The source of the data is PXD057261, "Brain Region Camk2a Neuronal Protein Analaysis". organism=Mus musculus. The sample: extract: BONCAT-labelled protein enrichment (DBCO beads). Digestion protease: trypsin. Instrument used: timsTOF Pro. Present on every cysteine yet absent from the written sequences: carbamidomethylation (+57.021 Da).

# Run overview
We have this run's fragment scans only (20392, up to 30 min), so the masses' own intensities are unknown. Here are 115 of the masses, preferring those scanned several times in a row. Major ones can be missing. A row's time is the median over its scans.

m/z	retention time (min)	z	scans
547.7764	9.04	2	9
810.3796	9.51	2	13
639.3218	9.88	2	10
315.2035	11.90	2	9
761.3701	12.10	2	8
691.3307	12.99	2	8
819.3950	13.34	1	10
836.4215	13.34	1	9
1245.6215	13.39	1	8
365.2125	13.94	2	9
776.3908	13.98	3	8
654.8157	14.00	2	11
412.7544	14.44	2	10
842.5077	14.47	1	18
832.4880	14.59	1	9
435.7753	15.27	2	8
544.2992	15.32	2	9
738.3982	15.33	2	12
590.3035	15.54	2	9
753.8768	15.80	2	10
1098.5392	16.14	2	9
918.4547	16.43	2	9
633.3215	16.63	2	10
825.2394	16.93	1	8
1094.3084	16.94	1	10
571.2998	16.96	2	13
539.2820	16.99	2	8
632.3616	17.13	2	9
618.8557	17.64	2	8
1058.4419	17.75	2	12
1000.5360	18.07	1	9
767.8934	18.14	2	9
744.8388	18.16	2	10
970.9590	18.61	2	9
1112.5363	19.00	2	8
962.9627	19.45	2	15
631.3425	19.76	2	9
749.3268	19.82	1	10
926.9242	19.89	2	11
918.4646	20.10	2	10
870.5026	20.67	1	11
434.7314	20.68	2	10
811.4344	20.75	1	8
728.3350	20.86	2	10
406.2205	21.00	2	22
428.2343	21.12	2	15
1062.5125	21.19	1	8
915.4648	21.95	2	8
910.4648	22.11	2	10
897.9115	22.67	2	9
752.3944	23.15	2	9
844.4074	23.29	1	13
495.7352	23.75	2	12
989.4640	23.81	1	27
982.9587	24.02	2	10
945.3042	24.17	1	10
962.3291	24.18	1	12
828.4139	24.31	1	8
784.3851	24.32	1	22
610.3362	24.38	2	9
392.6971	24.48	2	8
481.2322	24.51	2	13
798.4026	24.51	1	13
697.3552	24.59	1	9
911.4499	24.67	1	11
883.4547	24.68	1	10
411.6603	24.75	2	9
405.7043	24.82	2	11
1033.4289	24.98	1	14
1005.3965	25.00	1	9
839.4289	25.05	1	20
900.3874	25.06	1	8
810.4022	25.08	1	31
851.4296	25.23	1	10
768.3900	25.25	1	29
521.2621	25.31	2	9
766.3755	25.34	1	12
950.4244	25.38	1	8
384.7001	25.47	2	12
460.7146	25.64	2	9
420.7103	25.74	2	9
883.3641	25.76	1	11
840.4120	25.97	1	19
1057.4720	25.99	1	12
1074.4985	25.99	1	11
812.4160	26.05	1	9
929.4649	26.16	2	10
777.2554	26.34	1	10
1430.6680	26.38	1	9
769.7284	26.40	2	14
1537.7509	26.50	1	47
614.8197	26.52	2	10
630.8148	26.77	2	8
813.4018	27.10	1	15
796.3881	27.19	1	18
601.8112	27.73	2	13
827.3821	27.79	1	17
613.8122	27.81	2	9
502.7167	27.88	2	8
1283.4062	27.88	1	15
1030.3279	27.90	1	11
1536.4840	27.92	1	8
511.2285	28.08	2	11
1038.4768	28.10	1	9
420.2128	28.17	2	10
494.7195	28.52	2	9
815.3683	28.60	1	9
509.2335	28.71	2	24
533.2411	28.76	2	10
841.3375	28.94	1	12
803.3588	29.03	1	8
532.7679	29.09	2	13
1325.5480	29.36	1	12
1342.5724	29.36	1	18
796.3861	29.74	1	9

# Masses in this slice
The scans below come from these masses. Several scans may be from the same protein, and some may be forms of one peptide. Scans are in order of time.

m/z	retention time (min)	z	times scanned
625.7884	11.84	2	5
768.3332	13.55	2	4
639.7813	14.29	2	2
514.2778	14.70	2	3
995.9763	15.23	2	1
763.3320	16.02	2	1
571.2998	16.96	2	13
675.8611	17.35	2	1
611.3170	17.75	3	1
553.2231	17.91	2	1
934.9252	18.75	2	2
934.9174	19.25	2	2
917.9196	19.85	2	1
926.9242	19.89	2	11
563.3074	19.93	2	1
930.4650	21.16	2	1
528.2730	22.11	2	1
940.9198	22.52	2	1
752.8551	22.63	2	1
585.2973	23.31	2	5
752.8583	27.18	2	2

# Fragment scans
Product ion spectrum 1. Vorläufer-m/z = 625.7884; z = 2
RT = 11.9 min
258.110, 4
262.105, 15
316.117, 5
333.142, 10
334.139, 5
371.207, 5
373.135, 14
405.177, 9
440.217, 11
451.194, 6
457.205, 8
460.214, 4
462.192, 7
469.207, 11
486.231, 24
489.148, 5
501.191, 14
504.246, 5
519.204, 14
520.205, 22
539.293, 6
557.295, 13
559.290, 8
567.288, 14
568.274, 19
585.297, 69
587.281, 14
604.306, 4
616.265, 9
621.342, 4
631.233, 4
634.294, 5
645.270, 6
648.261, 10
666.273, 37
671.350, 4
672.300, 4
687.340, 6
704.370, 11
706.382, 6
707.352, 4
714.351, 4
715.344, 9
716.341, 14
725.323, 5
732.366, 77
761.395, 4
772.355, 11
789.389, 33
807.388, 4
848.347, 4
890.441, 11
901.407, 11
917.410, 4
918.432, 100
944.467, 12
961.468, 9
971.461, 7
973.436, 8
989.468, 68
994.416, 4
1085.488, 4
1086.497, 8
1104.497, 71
Candidate peptides:
1. KQNDVFGEADQ (secure, 99%)
Fragment assignments:
262.105 → y2
333.142 → y3
519.204 → y5
666.273 → y6
994.416 → y9
371.207 → b3
486.231 → b4
585.297 → b5
732.366 → b6
789.389 → b7
918.432 → b8
989.468 → b9
1104.497 → b10
316.117 → y3-NH3
501.191 → y5-H2O
648.261 → y6-H2O
469.207 → b4-NH3
567.288 → b5-H2O
568.274 → b5-NH3
714.351 → b6-H2O
715.344 → b6-NH3
772.355 → b7-NH3
901.407 → b8-NH3
971.461 → b9-H2O
1086.497 → b10-H2O
704.370 → a6
761.395 → a7
890.441 → a8
961.468 → a9
258.110 → int. GEA
334.139 → int. FGE
373.135 → int. GEAD
405.177 → int. FGEA
457.205 → int. QNDV

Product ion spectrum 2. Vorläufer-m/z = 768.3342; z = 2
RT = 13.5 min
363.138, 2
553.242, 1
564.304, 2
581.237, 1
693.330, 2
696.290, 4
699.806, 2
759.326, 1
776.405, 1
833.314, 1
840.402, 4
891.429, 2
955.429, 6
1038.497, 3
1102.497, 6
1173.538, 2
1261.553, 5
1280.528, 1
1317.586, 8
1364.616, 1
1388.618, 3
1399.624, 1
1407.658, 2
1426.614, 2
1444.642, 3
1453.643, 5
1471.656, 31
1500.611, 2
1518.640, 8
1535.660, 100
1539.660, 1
Candidate peptides:
1. M(ox)AGSAFDFENM(ox)KR (secure, 99%)
Fragment assignments:
693.330 → y5
840.402 → y6
955.429 → y7
1102.497 → y8
1173.538 → y9
1317.586 → y11
1388.618 → y12
581.237 → b6
776.405 → y6-CH4SO
891.429 → y7-CH4SO
1038.497 → y8-CH4SO
553.242 → a6
759.326 → parent-H2O++
1535.660 → parent

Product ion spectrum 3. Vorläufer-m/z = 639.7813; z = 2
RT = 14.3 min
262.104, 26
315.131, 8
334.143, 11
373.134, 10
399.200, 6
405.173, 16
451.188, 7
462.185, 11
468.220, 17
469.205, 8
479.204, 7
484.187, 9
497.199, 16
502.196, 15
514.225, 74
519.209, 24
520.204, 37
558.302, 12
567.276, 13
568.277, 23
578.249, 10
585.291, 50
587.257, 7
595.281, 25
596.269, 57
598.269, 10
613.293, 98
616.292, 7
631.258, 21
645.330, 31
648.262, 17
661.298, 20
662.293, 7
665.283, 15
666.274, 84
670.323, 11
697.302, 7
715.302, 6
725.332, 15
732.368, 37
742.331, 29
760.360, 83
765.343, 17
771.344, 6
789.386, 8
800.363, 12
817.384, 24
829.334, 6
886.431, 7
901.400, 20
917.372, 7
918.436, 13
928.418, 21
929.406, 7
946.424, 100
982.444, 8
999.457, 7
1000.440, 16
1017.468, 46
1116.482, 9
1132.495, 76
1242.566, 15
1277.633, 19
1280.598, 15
Compared with scan 1, this peptide measures about 27.99 Da heavier. The peaks in common include scan 1's y2, y5 and y6. Moved by the same mass: that scan's b3 to 399.200, b4 to 514.225, b5 to 613.293, b6 to 760.360, b7 to 817.384.
Candidate peptides:
1. (fo)-KQNDVFGEADQ (uncertain, 50%)
2. K(fo)QNDVFGEADQ (outside chance, 15%)
3. something else (outside chance, 35%)
Fragment assignments, taking the likeliest candidate:
262.104 → y2
462.185 → y4
519.209 → y5
666.274 → y6
765.343 → y7
399.200 → b3
514.225 → b4
613.293 → b5
760.360 → b6
817.384 → b7
946.424 → b8
1017.468 → b9
1132.495 → b10
315.131 → y3-H2O
648.262 → y6-H2O
497.199 → b4-NH3
595.281 → b5-H2O
596.269 → b5-NH3
800.363 → b7-NH3
928.418 → b8-H2O
929.406 → b8-NH3
999.457 → b9-H2O
1000.440 → b9-NH3
732.368 → a6
789.386 → a7
918.436 → a8
334.143 → int. FGE
373.134 → int. GEAD

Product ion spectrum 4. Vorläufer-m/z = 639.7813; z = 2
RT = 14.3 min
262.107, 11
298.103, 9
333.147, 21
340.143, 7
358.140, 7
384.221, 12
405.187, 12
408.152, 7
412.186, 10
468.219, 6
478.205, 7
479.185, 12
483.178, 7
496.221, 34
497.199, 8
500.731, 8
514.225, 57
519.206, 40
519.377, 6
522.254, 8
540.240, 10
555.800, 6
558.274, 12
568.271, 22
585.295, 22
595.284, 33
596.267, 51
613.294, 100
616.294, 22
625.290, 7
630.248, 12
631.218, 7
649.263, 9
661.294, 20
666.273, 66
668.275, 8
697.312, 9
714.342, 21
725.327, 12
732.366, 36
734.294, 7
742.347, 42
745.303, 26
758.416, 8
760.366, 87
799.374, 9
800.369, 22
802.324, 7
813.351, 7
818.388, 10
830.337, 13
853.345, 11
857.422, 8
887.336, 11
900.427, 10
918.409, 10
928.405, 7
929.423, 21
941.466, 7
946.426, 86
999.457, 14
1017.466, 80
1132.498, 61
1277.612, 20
Against scan 1, this peptide measures about 27.99 Da heavier. The peaks in common include scan 1's y2, y3, y5 and y6. Shifted by that mass: that scan's b4 to 514.225, b5 to 613.294, b6 to 760.366, b8 to 946.426, b9 to 1017.466.
Candidate peptides:
1. (fo)-KQNDVFGEADQ (uncertain, 55%)
2. K(fo)QNDVFGEADQ (outside chance, 20%)
3. something else (outside chance, 25%)
Fragment assignments, taking the likeliest candidate:
262.107 → y2
333.147 → y3
519.206 → y5
666.273 → y6
514.225 → b4
613.294 → b5
760.366 → b6
946.426 → b8
1017.466 → b9
1132.498 → b10
496.221 → b4-H2O
497.199 → b4-NH3
595.284 → b5-H2O
596.267 → b5-NH3
742.347 → b6-H2O
799.374 → b7-H2O
800.369 → b7-NH3
928.405 → b8-H2O
999.457 → b9-H2O
500.731 → b9-NH3++
732.366 → a6

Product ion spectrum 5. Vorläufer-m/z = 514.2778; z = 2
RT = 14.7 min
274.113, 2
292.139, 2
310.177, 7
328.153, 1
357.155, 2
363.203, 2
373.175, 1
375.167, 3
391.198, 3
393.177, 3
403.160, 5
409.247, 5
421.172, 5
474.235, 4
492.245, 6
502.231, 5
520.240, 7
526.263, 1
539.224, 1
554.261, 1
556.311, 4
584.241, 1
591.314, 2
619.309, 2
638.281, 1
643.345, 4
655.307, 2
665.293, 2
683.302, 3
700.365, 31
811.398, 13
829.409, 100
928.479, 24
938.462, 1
Candidate peptides:
1. VVEGSFVYK (secure, 99%)
Fragment assignments:
310.177 → y2
409.247 → y3
556.311 → y4
643.345 → y5
700.365 → y6
829.409 → y7
928.479 → y8
619.309 → b6
811.398 → y7-H2O
591.314 → a6
373.175 → int. VEGS
391.198 → int. GSFV
421.172 → int. EGSF

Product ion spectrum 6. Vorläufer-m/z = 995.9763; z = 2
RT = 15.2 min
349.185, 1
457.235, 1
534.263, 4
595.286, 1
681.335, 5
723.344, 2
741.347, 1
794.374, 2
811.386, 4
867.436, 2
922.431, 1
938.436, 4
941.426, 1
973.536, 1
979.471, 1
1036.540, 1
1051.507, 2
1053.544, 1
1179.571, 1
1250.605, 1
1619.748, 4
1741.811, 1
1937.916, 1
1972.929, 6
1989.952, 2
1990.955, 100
Candidate peptides:
1. EQINQQAQLQEFGQSSR (secure, 99%)
Fragment assignments:
349.185 → y3
534.263 → y5
681.335 → y6
938.436 → y8
1051.507 → y9
1179.571 → y10
1250.605 → y11
867.436 → y15++
741.347 → b6
1053.544 → b9
595.286 → b5-H2O
723.344 → b6-H2O
794.374 → b7-H2O
922.431 → b8-H2O
1990.955 → parent

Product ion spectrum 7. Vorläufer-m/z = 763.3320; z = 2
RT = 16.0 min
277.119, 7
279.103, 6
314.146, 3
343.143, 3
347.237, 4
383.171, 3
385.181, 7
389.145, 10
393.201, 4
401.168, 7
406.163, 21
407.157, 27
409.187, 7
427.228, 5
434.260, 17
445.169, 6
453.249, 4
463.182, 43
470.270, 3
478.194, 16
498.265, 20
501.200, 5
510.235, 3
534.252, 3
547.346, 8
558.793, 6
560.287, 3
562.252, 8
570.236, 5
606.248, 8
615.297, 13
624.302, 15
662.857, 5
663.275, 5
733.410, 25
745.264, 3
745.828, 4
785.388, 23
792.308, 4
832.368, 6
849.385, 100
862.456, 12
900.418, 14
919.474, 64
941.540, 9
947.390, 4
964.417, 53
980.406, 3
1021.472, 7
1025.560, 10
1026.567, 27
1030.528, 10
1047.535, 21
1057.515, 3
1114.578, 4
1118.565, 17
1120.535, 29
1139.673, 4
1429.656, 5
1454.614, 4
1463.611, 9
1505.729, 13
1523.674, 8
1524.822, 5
Candidate peptides:
1. (fo)-TFEGVDPQNTSM(ox)R (probable, 90%)
Fragment assignments:
409.187 → y3
510.235 → y4
849.385 → y7
964.417 → y8
277.119 → b2
406.163 → b3
463.182 → b4
562.252 → b5
785.388 → y7-CH4SO
832.368 → y7-NH3
900.418 → y8-CH4SO
947.390 → y8-NH3
445.169 → b4-H2O
401.168 → int. EGVD

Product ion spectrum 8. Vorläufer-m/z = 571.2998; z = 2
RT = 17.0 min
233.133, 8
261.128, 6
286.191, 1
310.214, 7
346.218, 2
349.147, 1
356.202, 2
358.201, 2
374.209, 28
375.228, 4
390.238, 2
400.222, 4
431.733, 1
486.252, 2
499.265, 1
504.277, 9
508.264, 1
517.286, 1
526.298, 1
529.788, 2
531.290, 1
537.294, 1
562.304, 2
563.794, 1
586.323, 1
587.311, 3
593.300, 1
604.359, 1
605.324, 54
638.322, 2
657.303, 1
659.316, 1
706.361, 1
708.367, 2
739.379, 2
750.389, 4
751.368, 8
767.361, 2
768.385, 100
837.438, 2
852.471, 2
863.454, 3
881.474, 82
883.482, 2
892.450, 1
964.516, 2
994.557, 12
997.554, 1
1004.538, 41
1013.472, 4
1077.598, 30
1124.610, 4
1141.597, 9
Candidate peptides:
1. M(ox)LLYTEVTR (secure, 99%)
Fragment assignments:
375.228 → y3
504.277 → y4
605.324 → y5
768.385 → y6
881.474 → y7
994.557 → y8
261.128 → b2
374.209 → b3
638.322 → b5
767.361 → b6
587.311 → y5-H2O
750.389 → y6-H2O
751.368 → y6-NH3
863.454 → y7-H2O
310.214 → b3-CH4SO
356.202 → b3-H2O
233.133 → a2
346.218 → a3
562.304 → parent-H2O++
1141.597 → parent
390.238 → int. LLY

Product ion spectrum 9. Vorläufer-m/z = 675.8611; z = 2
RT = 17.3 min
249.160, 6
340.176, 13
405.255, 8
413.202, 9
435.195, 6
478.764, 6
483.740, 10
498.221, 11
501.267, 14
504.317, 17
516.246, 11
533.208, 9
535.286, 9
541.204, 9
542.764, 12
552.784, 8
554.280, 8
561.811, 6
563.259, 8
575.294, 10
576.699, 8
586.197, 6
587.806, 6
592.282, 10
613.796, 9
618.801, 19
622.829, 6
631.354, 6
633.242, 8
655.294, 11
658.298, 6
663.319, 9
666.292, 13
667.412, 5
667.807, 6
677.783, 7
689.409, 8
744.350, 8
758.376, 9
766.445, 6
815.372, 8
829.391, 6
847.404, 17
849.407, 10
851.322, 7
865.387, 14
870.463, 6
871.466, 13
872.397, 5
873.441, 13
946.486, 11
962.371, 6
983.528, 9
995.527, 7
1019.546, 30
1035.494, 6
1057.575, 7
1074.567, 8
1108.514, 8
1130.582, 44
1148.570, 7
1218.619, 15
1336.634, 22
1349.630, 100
Candidate peptides:
1. IYKVPSTETEAL (secure, 99%)
Fragment assignments:
663.319 → y6
847.404 → y8
946.486 → y9
1074.567 → y10
405.255 → b3
504.317 → b4
1019.546 → b9
1148.570 → b10
829.391 → y8-H2O
501.267 → b9-H2O++
1130.582 → b10-H2O
249.160 → a2

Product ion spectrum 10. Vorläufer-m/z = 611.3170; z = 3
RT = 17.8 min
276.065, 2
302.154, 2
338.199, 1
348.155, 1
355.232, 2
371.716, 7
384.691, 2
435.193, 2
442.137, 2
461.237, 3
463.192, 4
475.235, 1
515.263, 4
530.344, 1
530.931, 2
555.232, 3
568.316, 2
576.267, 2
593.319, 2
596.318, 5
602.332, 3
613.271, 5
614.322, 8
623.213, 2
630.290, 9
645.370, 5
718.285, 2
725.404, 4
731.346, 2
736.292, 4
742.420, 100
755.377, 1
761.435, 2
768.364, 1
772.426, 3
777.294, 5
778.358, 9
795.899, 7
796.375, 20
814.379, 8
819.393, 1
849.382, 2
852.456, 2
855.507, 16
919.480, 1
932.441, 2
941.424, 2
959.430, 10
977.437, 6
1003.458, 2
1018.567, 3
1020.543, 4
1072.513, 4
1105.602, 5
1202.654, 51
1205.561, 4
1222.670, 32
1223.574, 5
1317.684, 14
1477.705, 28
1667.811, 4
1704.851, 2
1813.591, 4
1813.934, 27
Candidate peptides:
1. QLICDPSYIPDRVQK (secure, 99%)
Fragment assignments:
530.344 → y4
645.370 → y5
742.420 → y6
371.716 → y6++
855.507 → y7
1018.567 → y8
1105.602 → y9
1202.654 → y10
1317.684 → y11
1477.705 → y12
795.899 → y13++
852.456 → y14++
355.232 → b3
515.263 → b4
630.290 → b5
814.379 → b7
977.437 → b8
725.404 → y6-NH3
593.319 → y10-NH3++
613.271 → b5-NH3
796.375 → b7-H2O
959.430 → b8-H2O
1072.513 → b9-H2O
1667.811 → b14-H2O
276.065 → int. CD
348.155 → int. PSY
461.237 → int. PSYI
596.318 → int. PDRVQ

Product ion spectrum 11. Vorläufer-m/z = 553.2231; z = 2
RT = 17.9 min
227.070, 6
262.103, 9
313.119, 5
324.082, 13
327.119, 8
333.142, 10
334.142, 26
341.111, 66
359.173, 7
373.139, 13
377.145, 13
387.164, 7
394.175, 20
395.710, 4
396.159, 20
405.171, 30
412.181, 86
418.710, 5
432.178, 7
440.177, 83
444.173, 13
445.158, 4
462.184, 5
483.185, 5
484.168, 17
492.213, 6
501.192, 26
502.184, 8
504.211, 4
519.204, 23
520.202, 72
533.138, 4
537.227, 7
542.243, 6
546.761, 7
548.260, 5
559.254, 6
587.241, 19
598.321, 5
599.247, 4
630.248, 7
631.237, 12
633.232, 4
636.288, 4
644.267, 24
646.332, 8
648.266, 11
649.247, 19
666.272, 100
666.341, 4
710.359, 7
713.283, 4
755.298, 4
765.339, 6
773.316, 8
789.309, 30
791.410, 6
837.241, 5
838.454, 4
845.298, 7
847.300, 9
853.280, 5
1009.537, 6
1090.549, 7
Against scan 1, the neutral mass is about 145.13 Da lighter. Recurring here: scan 1's y2, y3, y5 and y6. Shifted by that mass: that scan's b5 to 440.177 (b4 here), b6 to 587.241 (b5 here), b7 to 644.267 (b6 here), b8 to 773.316 (b7 here).
Candidate peptides:
1. (pyro)-QNDVFGEADQ (secure, 99%)
Fragment assignments:
262.103 → y2
333.142 → y3
462.184 → y4
519.204 → y5
666.272 → y6
765.339 → y7
341.111 → b3
440.177 → b4
587.241 → b5
644.267 → b6
773.316 → b7
444.173 → y4-H2O
445.158 → y4-NH3
501.192 → y5-H2O
502.184 → y5-NH3
648.266 → y6-H2O
649.247 → y6-NH3
324.082 → b3-NH3
755.298 → b7-H2O
313.119 → a3
412.181 → a4
559.254 → a5
334.142 → int. FGE

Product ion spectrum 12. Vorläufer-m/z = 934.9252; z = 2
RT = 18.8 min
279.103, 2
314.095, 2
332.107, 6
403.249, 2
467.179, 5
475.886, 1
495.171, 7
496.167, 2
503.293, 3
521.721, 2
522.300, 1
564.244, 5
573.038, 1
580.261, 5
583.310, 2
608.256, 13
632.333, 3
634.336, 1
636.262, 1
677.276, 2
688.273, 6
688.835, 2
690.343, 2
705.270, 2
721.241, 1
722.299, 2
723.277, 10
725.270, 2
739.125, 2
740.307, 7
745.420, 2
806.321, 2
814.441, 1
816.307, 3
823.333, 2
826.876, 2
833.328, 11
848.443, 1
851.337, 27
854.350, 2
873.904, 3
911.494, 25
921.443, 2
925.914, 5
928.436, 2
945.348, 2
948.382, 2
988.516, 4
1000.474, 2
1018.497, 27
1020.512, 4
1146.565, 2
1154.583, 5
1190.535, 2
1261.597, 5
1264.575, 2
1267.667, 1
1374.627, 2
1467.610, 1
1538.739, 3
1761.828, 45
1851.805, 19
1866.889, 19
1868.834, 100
Candidate peptides:
1. TDDYLDQP(ox)CLETINR (favoured, 75%)
2. something else (outside chance, 25%)
Fragment assignments:
503.293 → y4
632.333 → y5
745.420 → y6
1018.497 → y8
1146.565 → y9
1261.597 → y10
826.876 → y13++
332.107 → b3
495.171 → b4
608.256 → b5
723.277 → b6
851.337 → b7
1467.610 → b12
1000.474 → y8-H2O
314.095 → b3-H2O
705.270 → b6-H2O
833.328 → b7-H2O
467.179 → a4
580.261 → a5
925.914 → parent-H2O++
1868.834 → parent

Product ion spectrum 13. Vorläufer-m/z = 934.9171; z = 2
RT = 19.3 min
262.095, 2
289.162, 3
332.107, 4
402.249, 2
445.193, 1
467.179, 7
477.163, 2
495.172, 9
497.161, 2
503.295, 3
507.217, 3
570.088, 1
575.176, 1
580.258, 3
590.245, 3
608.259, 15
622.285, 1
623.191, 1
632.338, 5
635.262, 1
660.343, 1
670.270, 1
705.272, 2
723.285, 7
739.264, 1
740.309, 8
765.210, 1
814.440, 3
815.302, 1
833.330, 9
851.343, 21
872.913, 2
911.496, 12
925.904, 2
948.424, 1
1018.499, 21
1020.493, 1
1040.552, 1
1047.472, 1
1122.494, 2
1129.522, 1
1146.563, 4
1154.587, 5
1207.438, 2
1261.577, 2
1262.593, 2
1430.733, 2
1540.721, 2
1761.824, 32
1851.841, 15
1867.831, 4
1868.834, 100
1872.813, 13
Candidate peptides:
1. TDDYLDQP(ox)CLETINR (favoured, 75%)
2. something else (outside chance, 25%)
Fragment assignments:
289.162 → y2
402.249 → y3
503.295 → y4
632.338 → y5
1018.499 → y8
1146.563 → y9
1261.577 → y10
332.107 → b3
495.172 → b4
608.259 → b5
723.285 → b6
851.343 → b7
1129.522 → y9-NH3
622.285 → y10-H2O++
477.163 → b4-H2O
590.245 → b5-H2O
705.272 → b6-H2O
833.330 → b7-H2O
467.179 → a4
580.258 → a5
1868.834 → parent

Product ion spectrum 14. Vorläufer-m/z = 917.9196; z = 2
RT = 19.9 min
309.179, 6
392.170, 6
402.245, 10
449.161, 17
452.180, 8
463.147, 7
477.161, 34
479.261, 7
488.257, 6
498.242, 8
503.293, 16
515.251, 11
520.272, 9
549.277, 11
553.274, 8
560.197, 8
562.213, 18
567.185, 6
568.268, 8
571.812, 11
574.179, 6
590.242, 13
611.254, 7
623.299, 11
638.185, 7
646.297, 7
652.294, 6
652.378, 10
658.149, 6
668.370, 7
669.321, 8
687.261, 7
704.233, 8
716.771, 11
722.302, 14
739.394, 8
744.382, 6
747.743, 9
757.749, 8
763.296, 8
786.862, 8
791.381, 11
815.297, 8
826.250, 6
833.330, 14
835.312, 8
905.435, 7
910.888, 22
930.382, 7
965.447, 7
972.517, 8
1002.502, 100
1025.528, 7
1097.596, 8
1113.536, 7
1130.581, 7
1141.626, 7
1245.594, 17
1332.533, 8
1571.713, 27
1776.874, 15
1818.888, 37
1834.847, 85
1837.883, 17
Candidate peptides:
1. TD(-h2o)DYLDQPCLETINR (outside chance, 30%)
2. TDD(-h2o)YLDQPCLETINR (outside chance, 30%)
3. T(-h2o)DDYLDQPCLETINR (outside chance, 25%)
Fragment assignments, taking the likeliest candidate:
402.245 → y3
503.293 → y4
1002.502 → y8
1245.594 → y10
623.299 → y10++
477.161 → b4
590.242 → b5
833.330 → b7
930.382 → b8
1332.533 → b11
1113.536 → y9-NH3
687.261 → b6-H2O

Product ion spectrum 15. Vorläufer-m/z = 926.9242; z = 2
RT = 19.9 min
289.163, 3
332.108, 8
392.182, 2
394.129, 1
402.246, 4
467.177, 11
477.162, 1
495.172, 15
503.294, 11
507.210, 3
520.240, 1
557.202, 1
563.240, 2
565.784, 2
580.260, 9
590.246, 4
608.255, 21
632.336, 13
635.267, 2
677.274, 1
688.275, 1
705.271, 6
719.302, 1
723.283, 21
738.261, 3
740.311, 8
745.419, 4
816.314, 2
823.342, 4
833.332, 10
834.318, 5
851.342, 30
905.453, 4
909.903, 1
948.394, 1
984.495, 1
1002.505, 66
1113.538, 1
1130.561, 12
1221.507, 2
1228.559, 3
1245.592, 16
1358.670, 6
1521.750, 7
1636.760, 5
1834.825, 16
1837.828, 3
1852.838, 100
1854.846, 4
Candidate peptides:
1. TDDYLDQPCLETINR (secure, 99%)
Fragment assignments:
289.163 → y2
402.246 → y3
503.294 → y4
632.336 → y5
745.419 → y6
905.453 → y7
1002.505 → y8
1130.561 → y9
565.784 → y9++
1245.592 → y10
1358.670 → y11
1521.750 → y12
1636.760 → y13
332.108 → b3
495.172 → b4
608.255 → b5
723.283 → b6
851.342 → b7
948.394 → b8
1221.507 → b10
984.495 → y8-H2O
1113.538 → y9-NH3
1228.559 → y10-NH3
477.162 → b4-H2O
590.246 → b5-H2O
705.271 → b6-H2O
833.332 → b7-H2O
834.318 → b7-NH3
467.177 → a4
580.260 → a5
823.342 → a7
1852.838 → parent
392.182 → int. DYL
507.210 → int. DDYL
520.240 → int. YLDQ

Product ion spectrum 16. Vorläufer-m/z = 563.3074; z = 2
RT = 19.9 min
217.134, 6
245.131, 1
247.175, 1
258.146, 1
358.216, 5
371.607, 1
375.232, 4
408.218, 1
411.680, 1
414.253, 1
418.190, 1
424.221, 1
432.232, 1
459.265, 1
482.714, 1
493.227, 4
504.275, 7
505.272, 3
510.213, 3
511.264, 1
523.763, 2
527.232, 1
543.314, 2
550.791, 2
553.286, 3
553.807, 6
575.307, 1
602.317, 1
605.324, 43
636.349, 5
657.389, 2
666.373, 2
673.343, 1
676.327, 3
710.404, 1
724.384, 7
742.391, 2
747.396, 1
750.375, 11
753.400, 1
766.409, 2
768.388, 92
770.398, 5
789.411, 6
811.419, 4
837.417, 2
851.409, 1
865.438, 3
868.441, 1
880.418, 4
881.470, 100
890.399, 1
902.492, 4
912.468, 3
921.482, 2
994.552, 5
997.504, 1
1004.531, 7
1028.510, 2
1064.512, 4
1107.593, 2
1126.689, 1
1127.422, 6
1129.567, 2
Compared with scan 8, this peptide measures about 15.98 Da lighter. Recurring here: scan 8's y3, y4, y5, y6, y7 and y8. Shifted by that mass: that scan's b3 to 358.216.
Candidate peptides:
1. MLLYTEVTR (probable, 90%)
Fragment assignments:
375.232 → y3
504.275 → y4
605.324 → y5
768.388 → y6
881.470 → y7
994.552 → y8
245.131 → b2
358.216 → b3
750.375 → y6-H2O
432.232 → y7-H2O++
217.134 → a2
493.227 → int. YTEV

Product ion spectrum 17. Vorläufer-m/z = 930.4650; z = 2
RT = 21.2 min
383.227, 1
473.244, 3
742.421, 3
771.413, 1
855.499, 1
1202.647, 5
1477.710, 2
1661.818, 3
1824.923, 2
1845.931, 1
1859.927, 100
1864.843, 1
Candidate peptides:
1. (fo)-QLICDPSYIPDRVQK (uncertain, 40%)
2. something else (uncertain, 60%)
Fragment assignments:
742.421 → y6
855.499 → y7
1202.647 → y10
1477.710 → y12
383.227 → b3
1859.927 → parent

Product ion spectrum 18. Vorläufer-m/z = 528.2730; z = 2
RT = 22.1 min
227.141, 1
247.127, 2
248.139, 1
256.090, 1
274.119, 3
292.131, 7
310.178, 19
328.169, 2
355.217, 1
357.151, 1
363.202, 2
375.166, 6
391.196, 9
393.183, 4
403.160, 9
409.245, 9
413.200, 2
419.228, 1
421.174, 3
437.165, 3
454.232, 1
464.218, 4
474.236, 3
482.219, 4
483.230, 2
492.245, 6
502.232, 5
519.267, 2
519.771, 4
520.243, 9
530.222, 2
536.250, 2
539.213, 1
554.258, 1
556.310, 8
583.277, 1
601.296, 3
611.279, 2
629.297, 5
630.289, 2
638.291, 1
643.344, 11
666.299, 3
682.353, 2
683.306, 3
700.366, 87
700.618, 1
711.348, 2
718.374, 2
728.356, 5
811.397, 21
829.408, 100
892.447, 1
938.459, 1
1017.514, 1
Compared with scan 5, this peptide measures about 27.99 Da heavier. Recurring here: that scan's y2, y3, y4, y5, y6 and y7.
Candidate peptides:
1. (fo)-VVEGSFVYK (probable, 85%)
2. something else (outside chance, 15%)
Fragment assignments:
310.178 → y2
409.245 → y3
556.310 → y4
643.344 → y5
700.366 → y6
829.408 → y7
227.141 → b2
413.200 → b4
682.353 → y6-H2O
811.397 → y7-H2O
482.219 → b5-H2O
629.297 → b6-H2O
728.356 → b7-H2O
519.267 → parent-H2O++
519.771 → parent-NH3++
274.119 → int. GSF-H2O
292.131 → int. GSF
391.196 → int. GSFV
421.174 → int. EGSF

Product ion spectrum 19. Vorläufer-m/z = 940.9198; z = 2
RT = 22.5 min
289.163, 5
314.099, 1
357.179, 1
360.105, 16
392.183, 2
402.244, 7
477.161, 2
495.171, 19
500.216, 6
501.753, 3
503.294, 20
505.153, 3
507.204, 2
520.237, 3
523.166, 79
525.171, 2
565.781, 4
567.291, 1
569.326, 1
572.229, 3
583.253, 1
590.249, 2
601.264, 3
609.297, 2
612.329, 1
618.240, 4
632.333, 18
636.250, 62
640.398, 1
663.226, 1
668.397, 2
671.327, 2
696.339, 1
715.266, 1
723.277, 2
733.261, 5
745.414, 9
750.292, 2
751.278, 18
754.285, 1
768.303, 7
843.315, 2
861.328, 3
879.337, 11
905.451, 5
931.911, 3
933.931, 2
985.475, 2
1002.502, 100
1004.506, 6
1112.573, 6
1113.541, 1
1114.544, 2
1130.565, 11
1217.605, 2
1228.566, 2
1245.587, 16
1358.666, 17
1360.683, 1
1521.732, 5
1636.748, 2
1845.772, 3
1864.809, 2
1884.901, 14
Compared with scan 15, this peptide measures about 27.99 Da heavier. Recurring here: scan 15's y7, y8, y9, y9++, y10, y11, y12 and y13. Shifted by that mass: that scan's b3 to 360.105, b4 to 523.166, b5 to 636.250, b6 to 751.278, b7 to 879.337.
Candidate peptides:
1. (fo)-TDDYLDQPCLETINR (probable, 90%)
Fragment assignments:
289.163 → y2
402.244 → y3
503.294 → y4
632.333 → y5
745.414 → y6
905.451 → y7
1002.502 → y8
501.753 → y8++
1130.565 → y9
565.781 → y9++
1245.587 → y10
1358.666 → y11
1521.732 → y12
1636.748 → y13
360.105 → b3
523.166 → b4
636.250 → b5
751.278 → b6
879.337 → b7
985.475 → y8-NH3
1113.541 → y9-NH3
1228.566 → y10-NH3
671.327 → y11-NH3++
505.153 → b4-H2O
618.240 → b5-H2O
733.261 → b6-H2O
861.328 → b7-H2O
495.171 → a4
723.277 → a6
931.911 → parent-H2O++
357.179 → int. LDQ
392.183 → int. DYL
500.216 → int. PCLE
507.204 → int. DDYL
520.237 → int. YLDQ
601.264 → int. PCLET
1114.544 → y9-NH3 iso1

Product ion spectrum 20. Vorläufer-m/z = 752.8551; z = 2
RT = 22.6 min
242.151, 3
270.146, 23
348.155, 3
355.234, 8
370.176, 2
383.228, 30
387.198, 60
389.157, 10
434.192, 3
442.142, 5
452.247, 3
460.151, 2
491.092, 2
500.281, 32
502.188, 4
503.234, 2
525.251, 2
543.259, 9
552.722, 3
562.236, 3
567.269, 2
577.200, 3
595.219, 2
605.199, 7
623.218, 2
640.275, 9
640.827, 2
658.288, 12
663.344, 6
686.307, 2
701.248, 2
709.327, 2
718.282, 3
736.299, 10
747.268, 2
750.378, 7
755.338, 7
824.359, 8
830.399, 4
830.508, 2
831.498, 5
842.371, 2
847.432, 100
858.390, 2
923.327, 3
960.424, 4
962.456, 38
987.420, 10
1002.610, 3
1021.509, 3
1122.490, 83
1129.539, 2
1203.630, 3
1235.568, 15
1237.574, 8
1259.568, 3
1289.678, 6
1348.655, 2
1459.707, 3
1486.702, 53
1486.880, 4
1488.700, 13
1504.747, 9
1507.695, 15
Candidate peptides:
1. (fo)-QLICDPSYIPDR (probable, 90%)
Fragment assignments:
387.198 → y3
500.281 → y4
663.344 → y5
750.378 → y6
847.432 → y7
962.456 → y8
1122.490 → y9
1235.568 → y10
1348.655 → y11
270.146 → b2
383.228 → b3
543.259 → b4
658.288 → b5
755.338 → b6
842.371 → b7
370.176 → y3-NH3
830.399 → y7-NH3
525.251 → b4-H2O
640.275 → b5-H2O
824.359 → b7-H2O
987.420 → b8-H2O
242.151 → a2
355.234 → a3
348.155 → int. PSY
460.151 → int. CDPS

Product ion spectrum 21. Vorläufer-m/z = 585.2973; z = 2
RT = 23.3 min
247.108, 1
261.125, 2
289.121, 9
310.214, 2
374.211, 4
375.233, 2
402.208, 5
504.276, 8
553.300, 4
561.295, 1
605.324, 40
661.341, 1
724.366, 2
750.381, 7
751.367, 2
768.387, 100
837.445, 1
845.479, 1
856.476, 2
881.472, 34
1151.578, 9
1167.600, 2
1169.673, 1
Compared with scan 8, the neutral mass is about 27.99 Da heavier. Recurring here: scan 8's y3, y4, y5, y6 and y7. Shifted by that mass: that scan's b2 to 289.121, b3 to 402.208.
Candidate peptides:
1. (fo)-M(ox)LLYTEVTR (probable, 85%)
2. something else (outside chance, 15%)
Fragment assignments:
375.233 → y3
504.276 → y4
605.324 → y5
768.387 → y6
881.472 → y7
289.121 → b2
402.208 → b3
750.381 → y6-H2O
751.367 → y6-NH3
261.125 → a2
374.211 → a3
553.300 → parent-CH4SO++

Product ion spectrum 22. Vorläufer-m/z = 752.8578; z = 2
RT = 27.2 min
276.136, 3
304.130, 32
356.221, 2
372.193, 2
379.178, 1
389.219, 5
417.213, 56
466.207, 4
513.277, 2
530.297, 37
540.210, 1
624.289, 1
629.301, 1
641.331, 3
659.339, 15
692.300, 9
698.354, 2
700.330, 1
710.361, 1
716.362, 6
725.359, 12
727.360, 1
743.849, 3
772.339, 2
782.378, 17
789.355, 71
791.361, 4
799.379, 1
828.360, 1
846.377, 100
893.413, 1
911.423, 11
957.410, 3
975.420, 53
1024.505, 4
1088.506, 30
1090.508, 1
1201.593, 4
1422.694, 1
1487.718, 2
Candidate peptides:
1. (fo)-FQILEGPPESM(ox)GR (probable, 85%)
2. something else (outside chance, 15%)
Fragment assignments:
379.178 → y3
466.207 → y4
692.300 → y6
789.355 → y7
846.377 → y8
975.420 → y9
1088.506 → y10
1201.593 → y11
304.130 → b2
417.213 → b3
530.297 → b4
659.339 → b5
716.362 → b6
725.359 → y7-CH4SO
782.378 → y8-CH4SO
828.360 → y8-H2O
911.423 → y9-CH4SO
957.410 → y9-H2O
1024.505 → y10-CH4SO
641.331 → b5-H2O
698.354 → b6-H2O
276.136 → a2
389.219 → a3
743.849 → parent-H2O++

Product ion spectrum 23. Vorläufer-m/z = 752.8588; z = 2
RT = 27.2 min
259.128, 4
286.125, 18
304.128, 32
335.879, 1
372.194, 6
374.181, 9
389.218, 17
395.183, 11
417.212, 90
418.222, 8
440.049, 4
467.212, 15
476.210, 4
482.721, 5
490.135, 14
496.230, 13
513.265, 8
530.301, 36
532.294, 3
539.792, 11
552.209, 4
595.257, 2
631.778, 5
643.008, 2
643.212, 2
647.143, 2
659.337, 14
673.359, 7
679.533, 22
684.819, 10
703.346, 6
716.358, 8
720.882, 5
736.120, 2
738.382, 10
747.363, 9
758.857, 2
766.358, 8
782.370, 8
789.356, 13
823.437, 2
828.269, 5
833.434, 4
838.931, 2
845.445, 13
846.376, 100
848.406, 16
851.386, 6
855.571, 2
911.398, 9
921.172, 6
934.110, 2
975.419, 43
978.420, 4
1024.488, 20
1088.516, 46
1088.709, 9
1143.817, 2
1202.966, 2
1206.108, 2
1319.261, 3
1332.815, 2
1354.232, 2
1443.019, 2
Same precursor as scan 22 and at about the same time. Shared peaks include scan 22's b3, b4, b5, b6, y7, y8, y9 and y10.
Candidate peptides:
1. (fo)-FQILEGPPESM(ox)GR (probable, 85%)
2. something else (outside chance, 15%)
Fragment assignments:
595.257 → y5
789.356 → y7
395.183 → y7++
846.376 → y8
975.419 → y9
1088.516 → y10
304.128 → b2
417.212 → b3
530.301 → b4
659.337 → b5
716.358 → b6
513.265 → b4-NH3
389.218 → a3

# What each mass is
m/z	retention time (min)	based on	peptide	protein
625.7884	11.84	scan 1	KQNDVFGEADQ	Gdi1
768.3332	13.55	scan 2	M(ox)AGSAFDFENM(ox)KR	Gdi1
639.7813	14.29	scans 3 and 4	(fo)-KQNDVFGEADQ (uncertain)	Gdi1, if the peptide is right
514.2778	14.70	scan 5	VVEGSFVYK	Gdi1
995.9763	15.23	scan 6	EQINQQAQLQEFGQSSR	Usp34
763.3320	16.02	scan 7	(fo)-TFEGVDPQNTSM(ox)R	Gdi1
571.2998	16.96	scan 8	M(ox)LLYTEVTR	Gdi1
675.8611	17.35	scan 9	IYKVPSTETEAL	Gdi1
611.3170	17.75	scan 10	QLICDPSYIPDRVQK	Gdi1
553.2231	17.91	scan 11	(pyro)-QNDVFGEADQ	Gdi1
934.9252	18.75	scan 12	TDDYLDQP(ox)CLETINR (uncertain)	Gdi1, if the peptide is right
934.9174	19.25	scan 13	TDDYLDQP(ox)CLETINR (uncertain)	Gdi1, if the peptide is right
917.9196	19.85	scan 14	TD(-h2o)DYLDQPCLETINR (site uncertain)	Gdi1
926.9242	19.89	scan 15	TDDYLDQPCLETINR	Gdi1
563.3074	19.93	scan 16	MLLYTEVTR	Gdi1
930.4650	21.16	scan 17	(fo)-QLICDPSYIPDRVQK (only a guess)	Gdi1, if the peptide is right
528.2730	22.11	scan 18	(fo)-VVEGSFVYK	Gdi1
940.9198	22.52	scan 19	(fo)-TDDYLDQPCLETINR	Gdi1
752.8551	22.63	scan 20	(fo)-QLICDPSYIPDR	Gdi1
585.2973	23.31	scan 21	(fo)-M(ox)LLYTEVTR	Gdi1
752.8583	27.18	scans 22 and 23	(fo)-FQILEGPPESM(ox)GR	Gdi1

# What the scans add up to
- Scans 1, 2, 5, 7, 8, 9, 10, 11, 14, 15, 16, 18, 19, 20, 21, 22 and 23: 11 peptides of Rab GDP dissociation inhibitor alpha (Gdi1, P50396). These scans cover residues 56-68, 90-98, 104-112, 116-127, 157-169, 194-208, 279-293 and 424-447 of its 447 residues. Scans 3, 4, 12, 13 and 17 may belong here too.